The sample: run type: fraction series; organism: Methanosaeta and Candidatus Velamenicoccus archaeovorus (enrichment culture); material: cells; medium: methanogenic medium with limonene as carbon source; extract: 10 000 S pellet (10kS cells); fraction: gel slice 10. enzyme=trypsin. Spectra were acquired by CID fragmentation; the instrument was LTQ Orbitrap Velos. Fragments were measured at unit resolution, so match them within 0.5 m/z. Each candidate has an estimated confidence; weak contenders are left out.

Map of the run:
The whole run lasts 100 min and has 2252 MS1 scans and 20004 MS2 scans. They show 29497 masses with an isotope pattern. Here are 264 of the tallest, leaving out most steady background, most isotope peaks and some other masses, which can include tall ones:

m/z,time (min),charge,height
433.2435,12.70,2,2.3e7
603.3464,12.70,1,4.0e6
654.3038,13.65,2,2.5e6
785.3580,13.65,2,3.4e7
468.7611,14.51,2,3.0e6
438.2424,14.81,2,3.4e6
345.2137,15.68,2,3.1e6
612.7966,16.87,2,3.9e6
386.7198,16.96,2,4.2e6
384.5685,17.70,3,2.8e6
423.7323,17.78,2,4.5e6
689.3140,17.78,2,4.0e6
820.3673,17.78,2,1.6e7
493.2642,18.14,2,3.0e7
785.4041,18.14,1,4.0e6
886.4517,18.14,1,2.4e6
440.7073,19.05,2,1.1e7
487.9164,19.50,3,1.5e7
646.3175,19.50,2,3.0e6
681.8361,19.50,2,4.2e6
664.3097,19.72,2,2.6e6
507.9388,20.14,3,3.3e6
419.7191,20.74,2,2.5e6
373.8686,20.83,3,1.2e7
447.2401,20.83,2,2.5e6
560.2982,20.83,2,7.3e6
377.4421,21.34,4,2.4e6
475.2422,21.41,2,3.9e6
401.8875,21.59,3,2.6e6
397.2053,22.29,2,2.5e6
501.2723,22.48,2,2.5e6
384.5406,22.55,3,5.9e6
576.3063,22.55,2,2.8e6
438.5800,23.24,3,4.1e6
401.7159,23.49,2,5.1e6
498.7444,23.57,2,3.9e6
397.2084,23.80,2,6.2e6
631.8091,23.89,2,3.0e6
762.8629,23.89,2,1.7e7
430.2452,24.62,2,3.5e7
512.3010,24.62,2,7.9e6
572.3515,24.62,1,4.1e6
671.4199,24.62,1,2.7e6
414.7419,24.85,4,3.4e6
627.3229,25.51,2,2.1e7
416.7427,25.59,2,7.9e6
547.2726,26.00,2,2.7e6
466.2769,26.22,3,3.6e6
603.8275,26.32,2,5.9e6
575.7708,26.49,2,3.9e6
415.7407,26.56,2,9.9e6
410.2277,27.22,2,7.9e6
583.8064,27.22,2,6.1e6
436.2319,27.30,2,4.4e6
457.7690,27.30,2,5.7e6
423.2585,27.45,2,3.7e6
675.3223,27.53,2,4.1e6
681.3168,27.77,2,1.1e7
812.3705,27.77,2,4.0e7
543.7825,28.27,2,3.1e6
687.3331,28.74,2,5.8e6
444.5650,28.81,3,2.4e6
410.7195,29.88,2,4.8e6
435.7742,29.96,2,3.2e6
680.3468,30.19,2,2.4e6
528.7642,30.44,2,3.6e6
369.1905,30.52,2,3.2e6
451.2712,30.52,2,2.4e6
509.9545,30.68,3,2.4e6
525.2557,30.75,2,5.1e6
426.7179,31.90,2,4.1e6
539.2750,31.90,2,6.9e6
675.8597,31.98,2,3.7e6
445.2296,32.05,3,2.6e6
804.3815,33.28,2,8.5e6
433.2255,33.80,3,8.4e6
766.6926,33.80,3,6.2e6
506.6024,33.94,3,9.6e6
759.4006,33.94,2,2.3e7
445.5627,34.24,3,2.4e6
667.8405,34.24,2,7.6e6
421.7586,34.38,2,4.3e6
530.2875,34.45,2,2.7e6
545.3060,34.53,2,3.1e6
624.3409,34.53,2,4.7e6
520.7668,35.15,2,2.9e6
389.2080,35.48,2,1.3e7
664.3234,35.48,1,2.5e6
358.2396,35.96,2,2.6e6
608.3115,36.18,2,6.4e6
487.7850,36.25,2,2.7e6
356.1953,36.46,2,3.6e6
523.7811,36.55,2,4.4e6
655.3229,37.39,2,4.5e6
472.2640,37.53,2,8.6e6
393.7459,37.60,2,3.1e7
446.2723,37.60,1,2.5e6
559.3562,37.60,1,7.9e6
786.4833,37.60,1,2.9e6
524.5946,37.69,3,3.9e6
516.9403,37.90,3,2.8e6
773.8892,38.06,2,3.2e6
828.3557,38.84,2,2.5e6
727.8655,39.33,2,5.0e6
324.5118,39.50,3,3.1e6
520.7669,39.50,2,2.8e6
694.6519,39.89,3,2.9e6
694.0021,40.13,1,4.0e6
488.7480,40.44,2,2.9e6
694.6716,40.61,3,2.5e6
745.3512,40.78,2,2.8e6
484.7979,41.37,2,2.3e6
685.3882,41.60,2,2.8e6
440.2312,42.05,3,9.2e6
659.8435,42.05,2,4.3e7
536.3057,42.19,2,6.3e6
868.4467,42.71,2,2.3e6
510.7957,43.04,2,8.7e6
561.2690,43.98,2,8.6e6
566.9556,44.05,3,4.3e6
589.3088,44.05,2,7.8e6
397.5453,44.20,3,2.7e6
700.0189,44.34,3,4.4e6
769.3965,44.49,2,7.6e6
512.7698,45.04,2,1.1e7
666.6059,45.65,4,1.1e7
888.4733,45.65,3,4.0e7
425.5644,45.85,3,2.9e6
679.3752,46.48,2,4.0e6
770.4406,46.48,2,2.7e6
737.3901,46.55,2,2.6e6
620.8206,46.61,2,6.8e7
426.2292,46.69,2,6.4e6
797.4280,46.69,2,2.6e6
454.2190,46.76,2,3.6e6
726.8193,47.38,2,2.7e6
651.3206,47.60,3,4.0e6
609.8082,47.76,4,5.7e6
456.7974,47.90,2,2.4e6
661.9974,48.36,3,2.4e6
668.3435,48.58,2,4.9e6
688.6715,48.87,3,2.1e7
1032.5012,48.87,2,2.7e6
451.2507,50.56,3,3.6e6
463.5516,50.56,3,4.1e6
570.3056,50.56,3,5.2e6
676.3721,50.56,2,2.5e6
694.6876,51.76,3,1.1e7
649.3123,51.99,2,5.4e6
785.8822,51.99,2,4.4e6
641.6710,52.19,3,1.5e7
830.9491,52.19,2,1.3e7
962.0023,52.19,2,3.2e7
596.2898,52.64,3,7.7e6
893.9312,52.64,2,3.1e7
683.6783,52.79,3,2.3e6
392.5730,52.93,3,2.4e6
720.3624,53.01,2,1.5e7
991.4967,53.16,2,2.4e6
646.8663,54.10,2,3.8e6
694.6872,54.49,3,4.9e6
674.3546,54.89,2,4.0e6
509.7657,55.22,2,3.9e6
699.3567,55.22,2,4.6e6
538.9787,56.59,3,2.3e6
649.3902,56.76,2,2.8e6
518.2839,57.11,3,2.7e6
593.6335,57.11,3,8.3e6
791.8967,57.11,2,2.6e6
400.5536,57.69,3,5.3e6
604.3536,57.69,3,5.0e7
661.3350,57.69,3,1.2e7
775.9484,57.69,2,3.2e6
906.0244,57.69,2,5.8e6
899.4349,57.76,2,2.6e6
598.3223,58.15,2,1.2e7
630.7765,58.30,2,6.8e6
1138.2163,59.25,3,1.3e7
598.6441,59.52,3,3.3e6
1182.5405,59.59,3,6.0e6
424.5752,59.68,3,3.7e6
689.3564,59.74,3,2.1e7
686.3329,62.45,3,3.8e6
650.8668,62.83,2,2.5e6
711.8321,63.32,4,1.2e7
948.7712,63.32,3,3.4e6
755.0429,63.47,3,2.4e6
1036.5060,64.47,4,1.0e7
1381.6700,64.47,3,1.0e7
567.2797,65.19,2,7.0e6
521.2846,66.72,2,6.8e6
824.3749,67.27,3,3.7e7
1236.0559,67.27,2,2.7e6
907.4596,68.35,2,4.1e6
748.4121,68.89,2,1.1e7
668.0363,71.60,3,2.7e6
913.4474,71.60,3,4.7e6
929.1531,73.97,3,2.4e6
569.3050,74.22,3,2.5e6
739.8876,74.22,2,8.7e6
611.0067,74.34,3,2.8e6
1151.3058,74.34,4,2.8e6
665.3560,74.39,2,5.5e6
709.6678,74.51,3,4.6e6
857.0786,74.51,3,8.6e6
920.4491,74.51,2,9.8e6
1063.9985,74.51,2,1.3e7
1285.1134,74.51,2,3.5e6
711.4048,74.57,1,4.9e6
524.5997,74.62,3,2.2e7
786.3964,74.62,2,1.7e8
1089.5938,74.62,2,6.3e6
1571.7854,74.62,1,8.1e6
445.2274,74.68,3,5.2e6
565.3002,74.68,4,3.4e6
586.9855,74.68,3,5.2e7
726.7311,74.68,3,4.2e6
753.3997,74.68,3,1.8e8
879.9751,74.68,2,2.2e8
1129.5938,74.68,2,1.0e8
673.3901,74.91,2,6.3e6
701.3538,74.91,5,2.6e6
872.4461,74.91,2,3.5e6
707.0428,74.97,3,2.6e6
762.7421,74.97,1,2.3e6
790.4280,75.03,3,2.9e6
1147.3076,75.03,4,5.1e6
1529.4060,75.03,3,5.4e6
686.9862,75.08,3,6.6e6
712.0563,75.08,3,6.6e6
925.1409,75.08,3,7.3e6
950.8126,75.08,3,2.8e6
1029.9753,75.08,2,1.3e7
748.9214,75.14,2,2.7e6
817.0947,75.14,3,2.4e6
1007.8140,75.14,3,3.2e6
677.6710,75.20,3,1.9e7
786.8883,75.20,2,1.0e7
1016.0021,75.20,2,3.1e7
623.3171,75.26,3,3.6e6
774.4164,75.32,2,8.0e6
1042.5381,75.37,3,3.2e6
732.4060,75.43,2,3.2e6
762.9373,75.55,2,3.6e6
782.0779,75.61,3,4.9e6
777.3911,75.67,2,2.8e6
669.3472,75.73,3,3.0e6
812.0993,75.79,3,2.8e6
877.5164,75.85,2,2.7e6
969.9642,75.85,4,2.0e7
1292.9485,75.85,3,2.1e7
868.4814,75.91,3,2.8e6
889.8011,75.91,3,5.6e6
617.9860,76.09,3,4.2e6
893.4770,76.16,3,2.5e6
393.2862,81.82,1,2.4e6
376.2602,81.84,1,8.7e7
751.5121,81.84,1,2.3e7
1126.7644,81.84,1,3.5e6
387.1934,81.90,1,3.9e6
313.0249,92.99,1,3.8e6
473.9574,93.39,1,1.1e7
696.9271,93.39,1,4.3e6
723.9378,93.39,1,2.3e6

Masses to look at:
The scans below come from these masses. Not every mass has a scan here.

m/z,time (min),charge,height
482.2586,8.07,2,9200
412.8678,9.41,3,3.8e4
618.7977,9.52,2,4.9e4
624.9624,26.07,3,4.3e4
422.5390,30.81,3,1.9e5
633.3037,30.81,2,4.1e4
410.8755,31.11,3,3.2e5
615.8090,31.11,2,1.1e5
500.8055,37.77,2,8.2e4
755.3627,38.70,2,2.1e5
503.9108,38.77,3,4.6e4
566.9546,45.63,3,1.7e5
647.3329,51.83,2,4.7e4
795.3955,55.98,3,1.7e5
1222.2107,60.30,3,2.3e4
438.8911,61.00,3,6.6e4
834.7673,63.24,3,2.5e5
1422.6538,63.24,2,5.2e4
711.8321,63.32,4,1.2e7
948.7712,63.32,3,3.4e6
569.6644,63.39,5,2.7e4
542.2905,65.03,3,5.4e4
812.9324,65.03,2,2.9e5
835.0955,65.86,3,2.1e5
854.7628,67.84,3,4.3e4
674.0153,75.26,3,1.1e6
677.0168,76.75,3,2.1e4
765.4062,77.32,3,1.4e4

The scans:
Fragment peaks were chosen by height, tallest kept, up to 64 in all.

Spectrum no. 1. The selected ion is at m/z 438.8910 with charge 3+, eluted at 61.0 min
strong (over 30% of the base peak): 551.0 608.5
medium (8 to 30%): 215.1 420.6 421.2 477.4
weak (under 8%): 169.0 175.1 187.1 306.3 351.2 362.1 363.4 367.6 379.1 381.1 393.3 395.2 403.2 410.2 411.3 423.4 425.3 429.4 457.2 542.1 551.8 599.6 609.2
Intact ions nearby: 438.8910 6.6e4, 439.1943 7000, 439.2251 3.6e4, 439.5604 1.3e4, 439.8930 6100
Interpretation: VDFINDWIHR [99%]
Labelled peaks: 187.1 a2 | 215.1 b2 | 367.6 y8+++ | 420.6 y6++ | 477.4 y7++ | 551.0 y8++ | 608.5 y9++

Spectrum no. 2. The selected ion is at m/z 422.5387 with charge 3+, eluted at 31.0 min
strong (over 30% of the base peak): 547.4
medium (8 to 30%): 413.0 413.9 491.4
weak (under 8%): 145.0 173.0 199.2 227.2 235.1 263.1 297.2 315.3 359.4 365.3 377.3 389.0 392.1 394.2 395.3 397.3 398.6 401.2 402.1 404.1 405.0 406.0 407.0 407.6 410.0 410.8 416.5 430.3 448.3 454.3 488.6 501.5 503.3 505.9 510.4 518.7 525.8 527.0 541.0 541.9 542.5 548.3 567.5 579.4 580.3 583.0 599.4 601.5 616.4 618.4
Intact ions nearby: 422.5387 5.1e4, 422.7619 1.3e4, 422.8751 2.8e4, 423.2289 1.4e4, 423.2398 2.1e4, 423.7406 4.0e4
Interpretation: TAWNAEDRFR [98%]
Labelled peaks: 145.0 a2 | 173.0 b2 | 454.3 y7++ | 547.4 y8++ | 583.0 y9++

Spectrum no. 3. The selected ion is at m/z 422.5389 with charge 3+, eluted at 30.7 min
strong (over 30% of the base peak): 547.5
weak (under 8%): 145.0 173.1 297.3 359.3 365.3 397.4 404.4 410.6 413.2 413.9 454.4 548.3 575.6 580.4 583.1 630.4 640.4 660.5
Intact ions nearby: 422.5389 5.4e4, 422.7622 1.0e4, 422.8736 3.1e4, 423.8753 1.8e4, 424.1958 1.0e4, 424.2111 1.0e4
The same precursor as scan 2 and at about the same time. Recurring here: that scan's b2, y7++, y8++ and y9++.
Interpretation: TAWNAEDRFR [99%]
Labelled peaks: 145.0 a2 | 173.1 b2 | 365.3 y8+++ | 454.4 y7++ | 547.5 y8++ | 583.1 y9++

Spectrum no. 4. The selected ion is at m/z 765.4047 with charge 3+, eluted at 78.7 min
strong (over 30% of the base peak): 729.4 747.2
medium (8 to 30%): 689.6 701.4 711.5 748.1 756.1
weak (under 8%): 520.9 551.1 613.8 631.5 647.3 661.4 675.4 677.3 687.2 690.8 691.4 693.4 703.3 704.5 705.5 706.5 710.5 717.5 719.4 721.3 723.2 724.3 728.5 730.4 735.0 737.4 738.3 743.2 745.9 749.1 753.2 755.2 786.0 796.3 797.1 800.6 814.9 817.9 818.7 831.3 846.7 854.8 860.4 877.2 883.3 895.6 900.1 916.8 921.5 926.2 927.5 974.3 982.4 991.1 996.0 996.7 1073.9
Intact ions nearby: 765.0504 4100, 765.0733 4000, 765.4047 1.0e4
Interpretation: not identified

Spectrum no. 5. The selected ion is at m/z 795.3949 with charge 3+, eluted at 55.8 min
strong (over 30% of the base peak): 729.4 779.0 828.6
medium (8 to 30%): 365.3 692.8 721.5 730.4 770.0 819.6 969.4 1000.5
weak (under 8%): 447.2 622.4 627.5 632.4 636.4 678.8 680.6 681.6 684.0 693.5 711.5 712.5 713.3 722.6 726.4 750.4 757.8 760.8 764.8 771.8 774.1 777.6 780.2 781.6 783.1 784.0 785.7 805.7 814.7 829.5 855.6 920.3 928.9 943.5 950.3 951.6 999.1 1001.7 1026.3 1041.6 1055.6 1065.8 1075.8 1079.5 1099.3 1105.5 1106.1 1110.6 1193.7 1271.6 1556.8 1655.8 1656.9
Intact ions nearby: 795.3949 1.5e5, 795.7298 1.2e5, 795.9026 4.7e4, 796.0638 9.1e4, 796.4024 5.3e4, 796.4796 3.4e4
Interpretation: SFVIVEHAGTDDLGDVPENITR [99%]
Labelled peaks: 365.3 y6++ | 447.2 b4 | 632.4 y5 | 636.4 b12++ | 692.8 b13++ | 721.5 b14++ | 729.4 y6 | 730.4 y6 isotope | 770.0 b15-H2O++ | 779.0 b15++ | 819.6 b16-H2O++ | 828.6 b16++ or y7 | 943.5 y8 | 969.4 y18++ | 1000.5 y9 | 1001.7 y9 isotope | 1041.6 b10 | 1075.8 y20++ | 1105.5 b21++ | 1271.6 b12 | 1556.8 b15 | 1655.8 b16 | 1656.9 b16 isotope

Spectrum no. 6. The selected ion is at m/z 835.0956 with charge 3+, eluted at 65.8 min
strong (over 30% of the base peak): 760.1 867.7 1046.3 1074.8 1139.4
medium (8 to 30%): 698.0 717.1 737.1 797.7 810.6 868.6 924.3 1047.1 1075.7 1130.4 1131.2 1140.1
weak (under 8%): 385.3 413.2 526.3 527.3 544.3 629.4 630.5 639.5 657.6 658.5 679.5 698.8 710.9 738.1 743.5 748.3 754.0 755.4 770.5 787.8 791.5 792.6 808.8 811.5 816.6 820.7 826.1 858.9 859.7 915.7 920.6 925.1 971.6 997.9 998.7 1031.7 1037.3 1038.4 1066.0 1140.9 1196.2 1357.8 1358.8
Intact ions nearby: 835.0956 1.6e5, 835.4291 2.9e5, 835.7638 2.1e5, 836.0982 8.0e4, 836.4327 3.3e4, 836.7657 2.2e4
Interpretation: IIEGPFLNFN(+0.98)GSIEEVNPEKQK [90%]
Labelled peaks: 413.2 b4 | 679.5 y12++ | 698.0 y18+++ | 717.1 y19+++ | 737.1 y13++ | 743.5 y6 | 760.1 y20+++ | 770.5 b7 | 797.7 y21+++ | 810.6 y14++ | 867.7 y15++ | 924.3 y16++ | 997.9 y17++ | 1046.3 y18++ | 1074.8 y19++ | 1130.4 y20-H2O++ or y20-NH3++ | 1139.4 y20++ | 1357.8 y12 | 1358.8 y12 isotope

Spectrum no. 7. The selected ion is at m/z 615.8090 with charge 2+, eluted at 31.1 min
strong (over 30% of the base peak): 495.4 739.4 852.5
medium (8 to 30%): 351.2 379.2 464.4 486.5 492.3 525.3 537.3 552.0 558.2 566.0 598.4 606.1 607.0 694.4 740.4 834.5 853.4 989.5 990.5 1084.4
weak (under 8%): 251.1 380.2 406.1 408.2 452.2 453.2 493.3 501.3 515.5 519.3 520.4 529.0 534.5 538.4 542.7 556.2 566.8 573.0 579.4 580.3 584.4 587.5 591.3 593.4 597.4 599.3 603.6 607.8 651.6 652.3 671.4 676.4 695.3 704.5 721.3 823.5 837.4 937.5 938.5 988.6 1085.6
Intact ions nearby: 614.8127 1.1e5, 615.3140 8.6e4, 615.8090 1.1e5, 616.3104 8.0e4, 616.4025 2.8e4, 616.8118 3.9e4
Interpretation: GAIHLSDENFK [99%]
Labelled peaks: 351.2 a4 | 379.2 b4 | 380.2 b4 isotope | 408.2 y3 | 486.5 y8-H2O++ | 492.3 b5 | 493.3 b5 isotope | 495.4 y8++ | 519.3 y4-H2O | 537.3 y4 | 538.4 y4 isotope | 552.0 y9++ | 579.4 b6 | 607.0 p-H2O++ | 652.3 y5 | 676.4 b7-H2O | 694.4 b7 | 695.3 b7 isotope | 721.3 y6-H2O | 739.4 y6 | 740.4 y6 isotope | 823.5 b8 | 834.5 y7-H2O | 852.5 y7 | 853.4 y7 isotope | 937.5 b9 | 938.5 b9 isotope | 989.5 y8 | 990.5 y8 isotope | 1084.4 b10

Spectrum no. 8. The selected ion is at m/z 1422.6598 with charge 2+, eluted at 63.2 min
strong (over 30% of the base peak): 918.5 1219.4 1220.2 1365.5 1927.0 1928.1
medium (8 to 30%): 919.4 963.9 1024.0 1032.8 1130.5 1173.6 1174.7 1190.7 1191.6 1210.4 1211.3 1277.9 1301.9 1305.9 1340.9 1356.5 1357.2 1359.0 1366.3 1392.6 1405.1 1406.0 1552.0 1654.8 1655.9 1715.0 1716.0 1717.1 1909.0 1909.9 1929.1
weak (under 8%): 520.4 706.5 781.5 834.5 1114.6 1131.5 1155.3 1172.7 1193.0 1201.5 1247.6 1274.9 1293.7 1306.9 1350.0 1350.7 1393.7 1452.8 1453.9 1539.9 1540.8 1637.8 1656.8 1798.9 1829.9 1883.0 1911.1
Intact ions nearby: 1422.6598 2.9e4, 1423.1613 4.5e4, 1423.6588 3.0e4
Interpretation: DYEPLYHPDYVFDQVEQADKTGSK [99%]
Labelled peaks: 520.4 y5 | 706.5 y7 | 781.5 b6 | 834.5 y8 | 918.5 b7 | 919.4 b7 isotope | 963.9 y17++ | 1032.8 y18++ | 1130.5 b9 | 1131.5 b9 isotope | 1172.7 y11-H2O | 1173.6 y11-NH3 | 1174.7 y11-NH3 isotope | 1190.7 y11 | 1191.6 y11 isotope | 1219.4 y21++ | 1277.9 b21++ | 1293.7 b10 | 1365.5 y23++ | 1392.6 b11 | 1393.7 b11 isotope | 1452.8 y13 | 1453.9 y13 isotope | 1539.9 b12 | 1552.0 y14 | 1654.8 b13 | 1655.9 b13 isotope | 1715.0 y15 | 1716.0 y15 isotope | 1829.9 y16 | 1909.0 y17-H2O | 1909.9 y17-H2O isotope | 1927.0 y17 | 1928.1 y17 isotope

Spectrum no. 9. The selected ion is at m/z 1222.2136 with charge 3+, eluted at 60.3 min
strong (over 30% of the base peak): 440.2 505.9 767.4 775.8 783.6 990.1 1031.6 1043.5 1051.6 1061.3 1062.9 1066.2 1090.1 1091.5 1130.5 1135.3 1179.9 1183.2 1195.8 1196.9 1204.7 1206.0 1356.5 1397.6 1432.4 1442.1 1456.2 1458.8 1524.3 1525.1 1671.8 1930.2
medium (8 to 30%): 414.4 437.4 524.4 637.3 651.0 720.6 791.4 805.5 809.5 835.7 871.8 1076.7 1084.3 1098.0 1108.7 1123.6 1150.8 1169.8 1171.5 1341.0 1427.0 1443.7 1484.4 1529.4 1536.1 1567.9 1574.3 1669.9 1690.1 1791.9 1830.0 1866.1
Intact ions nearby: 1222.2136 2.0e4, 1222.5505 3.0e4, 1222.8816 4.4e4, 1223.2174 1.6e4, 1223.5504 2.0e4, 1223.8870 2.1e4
Interpretation: not identified

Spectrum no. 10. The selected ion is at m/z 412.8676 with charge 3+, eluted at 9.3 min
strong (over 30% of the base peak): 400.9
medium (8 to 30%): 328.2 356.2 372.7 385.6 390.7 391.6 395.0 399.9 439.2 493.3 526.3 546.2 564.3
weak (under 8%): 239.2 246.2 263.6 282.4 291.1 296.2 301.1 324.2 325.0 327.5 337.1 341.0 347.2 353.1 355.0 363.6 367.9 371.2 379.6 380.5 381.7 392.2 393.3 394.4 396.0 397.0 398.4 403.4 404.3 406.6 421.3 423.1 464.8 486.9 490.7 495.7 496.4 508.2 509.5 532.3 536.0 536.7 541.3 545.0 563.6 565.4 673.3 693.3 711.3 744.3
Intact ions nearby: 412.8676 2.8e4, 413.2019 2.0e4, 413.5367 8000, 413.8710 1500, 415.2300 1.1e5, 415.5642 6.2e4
Interpretation: HTSLSM(+15.99)ATTGSK [99%]
Labelled peaks: 291.1 y3 | 328.2 b6-H2O++ | 337.1 b6++ | 356.2 y7++ | 372.7 b7++ | 390.7 y8-H2O++ | 392.2 y4 | 393.3 y4 isotope | 399.9 y8++ | 421.3 b4-H2O | 423.1 b8++ | 439.2 b4 | 493.3 y5 | 508.2 b5-H2O | 526.3 b5 | 546.2 b11++ | 564.3 y6 | 565.4 y6 isotope | 673.3 b6 | 693.3 y7-H2O

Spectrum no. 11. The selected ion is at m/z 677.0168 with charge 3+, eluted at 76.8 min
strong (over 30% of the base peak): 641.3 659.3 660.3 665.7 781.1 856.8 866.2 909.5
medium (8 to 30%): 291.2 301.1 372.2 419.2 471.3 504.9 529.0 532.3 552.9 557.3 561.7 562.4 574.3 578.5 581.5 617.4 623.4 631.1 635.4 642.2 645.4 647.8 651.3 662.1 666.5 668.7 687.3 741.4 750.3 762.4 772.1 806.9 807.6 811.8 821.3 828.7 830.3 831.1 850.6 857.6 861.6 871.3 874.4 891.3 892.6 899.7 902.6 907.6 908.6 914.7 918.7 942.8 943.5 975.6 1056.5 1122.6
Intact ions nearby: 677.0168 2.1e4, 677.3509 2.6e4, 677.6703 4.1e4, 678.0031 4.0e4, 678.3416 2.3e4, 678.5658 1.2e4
Interpretation: WLQEIGFFTGYIQADLK [90%]
Labelled peaks: 504.9 y9++ | 557.3 b4 | 561.7 b9++ | 574.3 y5 | 578.5 y10++ | 687.3 y6 | 850.6 y7 | 874.4 b7 | 907.6 y8 | 908.6 y8 isotope | 1122.6 b9

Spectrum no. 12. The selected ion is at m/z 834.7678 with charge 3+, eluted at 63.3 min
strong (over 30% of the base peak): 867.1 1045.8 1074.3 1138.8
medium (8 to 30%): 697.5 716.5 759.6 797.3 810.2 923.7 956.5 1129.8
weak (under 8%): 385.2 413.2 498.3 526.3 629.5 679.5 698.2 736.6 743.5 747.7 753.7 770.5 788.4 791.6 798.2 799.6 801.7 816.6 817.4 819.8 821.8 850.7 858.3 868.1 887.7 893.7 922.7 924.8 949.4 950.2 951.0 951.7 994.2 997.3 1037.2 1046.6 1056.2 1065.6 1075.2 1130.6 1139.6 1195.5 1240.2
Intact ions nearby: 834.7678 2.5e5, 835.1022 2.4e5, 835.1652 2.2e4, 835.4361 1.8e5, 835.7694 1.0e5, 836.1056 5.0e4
Against scan 6, the neutral mass is about 0.98 Da lighter. The peaks in common include scan 6's b4, b7, y13++, y14++, y20+++ and y21+++.
Interpretation: IIEGPFLNFNGSIEEVNPEKQK [99%]
Labelled peaks: 413.2 b4 | 697.5 y18+++ | 716.5 y19+++ | 736.6 y13++ | 759.6 y20+++ | 770.5 b7 | 797.3 y21+++ | 810.2 y14++ | 867.1 y15++ | 923.7 y16++ | 997.3 y17++ | 1045.8 y18++ | 1074.3 y19++ | 1129.8 y20-H2O++ | 1138.8 y20++

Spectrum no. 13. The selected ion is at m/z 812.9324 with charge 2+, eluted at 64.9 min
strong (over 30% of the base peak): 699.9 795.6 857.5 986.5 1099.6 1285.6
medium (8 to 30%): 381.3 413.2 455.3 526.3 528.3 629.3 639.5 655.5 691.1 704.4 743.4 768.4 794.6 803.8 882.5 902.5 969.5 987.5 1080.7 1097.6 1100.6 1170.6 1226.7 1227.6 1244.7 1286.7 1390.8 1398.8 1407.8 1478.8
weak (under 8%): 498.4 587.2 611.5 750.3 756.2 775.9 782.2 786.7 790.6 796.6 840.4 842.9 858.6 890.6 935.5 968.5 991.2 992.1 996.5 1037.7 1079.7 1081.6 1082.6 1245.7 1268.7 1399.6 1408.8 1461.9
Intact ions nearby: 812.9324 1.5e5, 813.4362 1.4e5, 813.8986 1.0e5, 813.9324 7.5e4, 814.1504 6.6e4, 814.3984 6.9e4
Interpretation: ILIDALENNTFYAK [99%]
Labelled peaks: 381.3 y3 | 455.3 b4 | 498.4 a5 | 526.3 b5 | 528.3 y4 | 611.5 a6 | 629.3 y5 | 639.5 b6 | 691.1 y12-H2O++ | 699.9 y12++ | 743.4 y6 | 768.4 b7 | 840.4 y7-NH3 | 857.5 y7 | 858.6 y7 isotope | 882.5 b8 | 968.5 y8-H2O | 969.5 y8-NH3 | 986.5 y8 | 987.5 y8 isotope | 996.5 b9 | 1079.7 b10-H2O | 1082.6 y9-NH3 | 1097.6 b10 | 1099.6 y9 | 1100.6 y9 isotope | 1170.6 y10 | 1226.7 b11-H2O | 1227.6 b11-H2O isotope | 1244.7 b11 | 1245.7 b11 isotope | 1268.7 y11-NH3 | 1285.6 y11 | 1286.7 y11 isotope | 1390.8 b12-NH3 | 1398.8 y12 | 1399.6 y12 isotope | 1407.8 b12 | 1408.8 b12 isotope | 1461.9 b13-NH3 | 1478.8 b13

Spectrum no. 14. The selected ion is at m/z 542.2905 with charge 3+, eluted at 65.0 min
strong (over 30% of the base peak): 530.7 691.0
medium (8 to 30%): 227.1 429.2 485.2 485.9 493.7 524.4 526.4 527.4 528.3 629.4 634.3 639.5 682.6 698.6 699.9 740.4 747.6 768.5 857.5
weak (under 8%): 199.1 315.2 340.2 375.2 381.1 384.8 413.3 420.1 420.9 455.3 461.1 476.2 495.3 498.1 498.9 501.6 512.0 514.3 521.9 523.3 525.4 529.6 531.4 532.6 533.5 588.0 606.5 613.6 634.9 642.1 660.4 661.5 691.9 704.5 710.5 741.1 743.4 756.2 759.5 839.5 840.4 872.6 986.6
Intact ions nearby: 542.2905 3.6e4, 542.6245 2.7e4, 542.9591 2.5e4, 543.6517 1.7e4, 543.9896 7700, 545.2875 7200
Same neutral mass as scan 13, in a different charge state and at about the same time. Shared peaks include scan 13's b6, b7, y4, y5, y6, y7, y8 and y12++.
Interpretation: ILIDALENNTFYAK [99%]
Labelled peaks: 227.1 b2 | 340.2 b3 | 384.8 b7++ | 429.2 y7++ | 455.3 b4 | 493.7 y8++ | 526.4 b5 | 528.3 y4 | 629.4 y5 | 639.5 b6 | 691.0 y12-H2O++ | 699.9 y12++ | 704.5 b12++ | 743.4 y6 | 747.6 y13-H2O++ | 768.5 b7 | 857.5 y7 | 986.6 y8

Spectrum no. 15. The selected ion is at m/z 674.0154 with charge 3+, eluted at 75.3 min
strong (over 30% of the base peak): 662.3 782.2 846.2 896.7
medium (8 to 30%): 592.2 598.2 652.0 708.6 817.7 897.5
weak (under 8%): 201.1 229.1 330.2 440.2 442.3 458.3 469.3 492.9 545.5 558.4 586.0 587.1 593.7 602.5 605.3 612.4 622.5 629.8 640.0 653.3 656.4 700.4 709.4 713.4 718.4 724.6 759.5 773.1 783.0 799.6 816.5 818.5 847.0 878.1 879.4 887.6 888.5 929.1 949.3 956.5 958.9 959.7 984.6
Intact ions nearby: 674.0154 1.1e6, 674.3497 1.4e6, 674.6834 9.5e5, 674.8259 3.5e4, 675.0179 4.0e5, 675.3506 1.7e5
Interpretation: DLTGAFLVNAMAGFGIGHTK [99%]
Labelled peaks: 201.1 a2 | 229.1 b2 | 330.2 b3 | 440.2 b5-H2O | 458.3 b5 | 492.9 b10-H2O++ | 592.2 y18-H2O+++ | 598.2 y18+++ | 602.5 y12++ | 612.4 y6 | 652.0 y13++ | 708.6 y14++ | 718.4 b7 | 782.2 y15++ | 816.5 y8 | 817.7 y16++ or b8 | 846.2 y17++ | 896.7 y18++

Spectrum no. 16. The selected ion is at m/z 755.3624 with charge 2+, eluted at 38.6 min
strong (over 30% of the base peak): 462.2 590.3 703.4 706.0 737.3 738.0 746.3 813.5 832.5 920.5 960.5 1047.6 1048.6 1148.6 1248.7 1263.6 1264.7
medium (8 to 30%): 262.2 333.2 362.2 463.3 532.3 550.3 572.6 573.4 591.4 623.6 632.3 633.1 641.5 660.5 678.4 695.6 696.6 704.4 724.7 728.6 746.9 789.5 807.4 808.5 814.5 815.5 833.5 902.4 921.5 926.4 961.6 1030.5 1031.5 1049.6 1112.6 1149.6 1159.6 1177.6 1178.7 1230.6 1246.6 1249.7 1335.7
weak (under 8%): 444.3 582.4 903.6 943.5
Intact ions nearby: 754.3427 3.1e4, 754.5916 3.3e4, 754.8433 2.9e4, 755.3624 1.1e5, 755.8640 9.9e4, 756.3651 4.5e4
Interpretation: VFDTSQELQEASR [99%]
Labelled peaks: 262.2 y2 | 333.2 y3 | 362.2 b3 | 444.3 y4-H2O | 462.2 y4 | 463.3 b4 | 532.3 b5-H2O | 550.3 b5 | 590.3 y5 | 591.4 y5 isotope | 632.3 y11++ | 660.5 b6-H2O | 678.4 b6 | 703.4 y6 | 704.4 y6 isotope | 706.0 y12++ | 746.3 p-H2O++ | 789.5 b7-H2O | 807.4 b7 | 808.5 b7 isotope | 832.5 y7 | 833.5 y7 isotope | 902.4 b8-H2O | 920.5 b8 | 921.5 b8 isotope | 943.5 y8-NH3 | 960.5 y8 | 961.6 y8 isotope | 1030.5 b9-H2O or y9-NH3 | 1047.6 y9 | 1048.6 b9 | 1049.6 b9 isotope | 1148.6 y10 | 1149.6 y10 isotope | 1159.6 b10-H2O | 1177.6 b10 | 1178.7 b10 isotope | 1230.6 b11-H2O | 1246.6 y11-NH3 | 1248.7 b11 | 1249.7 b11 isotope | 1263.6 y11 | 1264.7 y11 isotope | 1335.7 b12

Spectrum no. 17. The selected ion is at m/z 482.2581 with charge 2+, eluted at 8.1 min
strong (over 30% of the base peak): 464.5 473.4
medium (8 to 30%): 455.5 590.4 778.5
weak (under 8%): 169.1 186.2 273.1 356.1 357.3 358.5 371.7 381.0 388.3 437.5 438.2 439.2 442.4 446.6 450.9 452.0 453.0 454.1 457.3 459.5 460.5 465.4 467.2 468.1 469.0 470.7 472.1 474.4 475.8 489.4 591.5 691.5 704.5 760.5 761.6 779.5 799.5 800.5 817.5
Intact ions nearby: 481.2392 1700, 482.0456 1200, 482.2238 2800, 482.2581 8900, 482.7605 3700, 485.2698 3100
Interpretation: no reliable match

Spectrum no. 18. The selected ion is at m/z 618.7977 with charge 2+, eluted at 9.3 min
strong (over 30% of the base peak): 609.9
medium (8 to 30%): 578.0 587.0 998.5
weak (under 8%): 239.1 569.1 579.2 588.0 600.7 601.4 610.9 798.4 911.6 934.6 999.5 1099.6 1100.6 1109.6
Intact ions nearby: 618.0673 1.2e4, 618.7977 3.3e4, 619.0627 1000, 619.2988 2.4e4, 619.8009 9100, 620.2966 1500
Interpretation: HTSLSM(+15.99)ATTGSK [90%]
Labelled peaks: 239.1 b2 | 609.9 p-H2O++ | 798.4 y8 | 998.5 y10 | 999.5 y10 isotope | 1099.6 y11 | 1100.6 y11 isotope

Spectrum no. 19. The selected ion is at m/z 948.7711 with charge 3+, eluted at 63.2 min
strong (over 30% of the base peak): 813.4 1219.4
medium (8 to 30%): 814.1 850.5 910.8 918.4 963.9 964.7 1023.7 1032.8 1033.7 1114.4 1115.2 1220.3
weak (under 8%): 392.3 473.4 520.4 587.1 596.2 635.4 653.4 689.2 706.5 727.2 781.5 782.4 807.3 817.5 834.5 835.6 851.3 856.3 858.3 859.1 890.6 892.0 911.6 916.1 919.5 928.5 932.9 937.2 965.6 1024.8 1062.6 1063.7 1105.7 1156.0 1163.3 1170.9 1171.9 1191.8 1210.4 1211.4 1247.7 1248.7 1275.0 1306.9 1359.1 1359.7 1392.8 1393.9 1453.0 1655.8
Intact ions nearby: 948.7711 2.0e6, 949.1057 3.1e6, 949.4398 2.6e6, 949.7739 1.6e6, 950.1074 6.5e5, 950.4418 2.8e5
The same neutral mass as scan 8, in a different charge state and at about the same time. Recurring here: scan 8's b7, b11, y5, y7, y8, y17++, y18++ and y21++.
Interpretation: DYEPLYHPDYVFDQVEQADKTGSK [99%]
Labelled peaks: 392.3 y4 | 520.4 y5 | 635.4 y6 | 706.5 y7 | 727.2 y13++ | 781.5 b6 | 782.4 b6 isotope | 813.4 y21+++ | 834.5 y8 | 850.5 y22-H2O+++ or y22-NH3+++ | 858.3 y15++ | 892.0 b14++ | 910.8 y23+++ | 918.4 b7 | 919.5 b7 isotope | 963.9 y17++ | 1023.7 y18-H2O++ | 1032.8 y18++ | 1062.6 y10 | 1063.7 y10 isotope | 1114.4 y19++ | 1219.4 y21++ | 1392.8 b11 | 1393.9 b11 isotope

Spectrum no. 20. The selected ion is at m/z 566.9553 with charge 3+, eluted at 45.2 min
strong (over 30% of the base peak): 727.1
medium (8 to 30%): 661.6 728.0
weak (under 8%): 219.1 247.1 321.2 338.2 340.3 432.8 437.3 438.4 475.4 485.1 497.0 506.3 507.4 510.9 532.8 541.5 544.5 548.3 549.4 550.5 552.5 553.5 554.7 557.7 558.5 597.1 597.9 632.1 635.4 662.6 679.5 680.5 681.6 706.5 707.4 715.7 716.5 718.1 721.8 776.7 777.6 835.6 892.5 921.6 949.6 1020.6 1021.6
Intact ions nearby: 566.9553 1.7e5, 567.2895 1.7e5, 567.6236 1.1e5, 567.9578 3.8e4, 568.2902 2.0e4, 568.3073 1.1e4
Interpretation: no confident match

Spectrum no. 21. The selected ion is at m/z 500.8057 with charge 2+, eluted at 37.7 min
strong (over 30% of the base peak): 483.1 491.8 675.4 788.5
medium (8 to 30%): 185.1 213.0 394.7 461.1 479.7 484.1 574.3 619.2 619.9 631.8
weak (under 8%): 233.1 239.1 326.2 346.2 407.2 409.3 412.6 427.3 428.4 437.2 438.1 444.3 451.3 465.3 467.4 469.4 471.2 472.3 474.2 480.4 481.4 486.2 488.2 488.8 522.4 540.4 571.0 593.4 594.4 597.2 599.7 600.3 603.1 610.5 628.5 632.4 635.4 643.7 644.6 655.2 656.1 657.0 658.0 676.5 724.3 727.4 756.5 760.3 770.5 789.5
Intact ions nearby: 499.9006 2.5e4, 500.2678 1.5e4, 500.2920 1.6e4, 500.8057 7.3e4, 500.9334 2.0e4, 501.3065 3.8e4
Interpretation: VILTLDQAK [99%]
Labelled peaks: 185.1 a2 | 213.0 b2 | 326.2 b3 | 346.2 y3 | 394.7 y7++ | 409.3 b4-H2O | 427.3 b4 | 461.1 y4 | 491.8 p-H2O++ | 522.4 b5-H2O | 540.4 b5 | 574.3 y5 | 675.4 y6 | 676.5 y6 isotope | 770.5 y7-H2O | 788.5 y7 | 789.5 y7 isotope

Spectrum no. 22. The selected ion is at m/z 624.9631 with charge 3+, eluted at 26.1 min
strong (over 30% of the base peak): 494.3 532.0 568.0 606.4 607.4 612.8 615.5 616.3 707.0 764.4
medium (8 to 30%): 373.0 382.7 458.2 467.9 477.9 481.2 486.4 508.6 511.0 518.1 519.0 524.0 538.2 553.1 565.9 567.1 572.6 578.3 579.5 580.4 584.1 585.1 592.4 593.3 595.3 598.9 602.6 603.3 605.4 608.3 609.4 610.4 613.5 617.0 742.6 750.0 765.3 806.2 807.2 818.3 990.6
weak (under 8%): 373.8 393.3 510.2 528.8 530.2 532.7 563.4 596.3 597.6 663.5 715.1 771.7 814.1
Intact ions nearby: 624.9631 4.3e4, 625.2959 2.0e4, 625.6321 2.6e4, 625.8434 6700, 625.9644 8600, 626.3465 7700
Interpretation: no reliable match

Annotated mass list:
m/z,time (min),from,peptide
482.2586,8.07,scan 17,not assigned
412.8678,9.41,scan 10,HTSLSM(+15.99)ATTGSK
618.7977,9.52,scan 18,HTSLSM(+15.99)ATTGSK
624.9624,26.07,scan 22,not assigned
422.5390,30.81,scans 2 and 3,TAWNAEDRFR
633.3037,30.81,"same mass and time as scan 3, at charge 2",TAWNAEDRFR
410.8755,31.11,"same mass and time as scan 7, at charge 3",GAIHLSDENFK
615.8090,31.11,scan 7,GAIHLSDENFK
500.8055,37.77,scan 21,VILTLDQAK
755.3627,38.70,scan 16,VFDTSQELQEASR
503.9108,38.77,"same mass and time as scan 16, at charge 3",VFDTSQELQEASR
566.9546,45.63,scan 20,not assigned
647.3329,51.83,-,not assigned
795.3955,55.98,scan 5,SFVIVEHAGTDDLGDVPENITR
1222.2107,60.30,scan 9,not assigned
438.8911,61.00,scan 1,VDFINDWIHR
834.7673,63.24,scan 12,IIEGPFLNFNGSIEEVNPEKQK
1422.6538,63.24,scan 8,DYEPLYHPDYVFDQVEQADKTGSK
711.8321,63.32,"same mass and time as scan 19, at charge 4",DYEPLYHPDYVFDQVEQADKTGSK
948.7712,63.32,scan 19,DYEPLYHPDYVFDQVEQADKTGSK
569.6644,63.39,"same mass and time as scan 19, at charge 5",DYEPLYHPDYVFDQVEQADKTGSK
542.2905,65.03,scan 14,ILIDALENNTFYAK
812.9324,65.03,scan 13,ILIDALENNTFYAK
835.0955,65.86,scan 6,IIEGPFLNFN(+0.98)GSIEEVNPEKQK
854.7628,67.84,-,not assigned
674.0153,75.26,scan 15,DLTGAFLVNAMAGFGIGHTK
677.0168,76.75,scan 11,WLQEIGFFTGYIQADLK
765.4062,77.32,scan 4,not assigned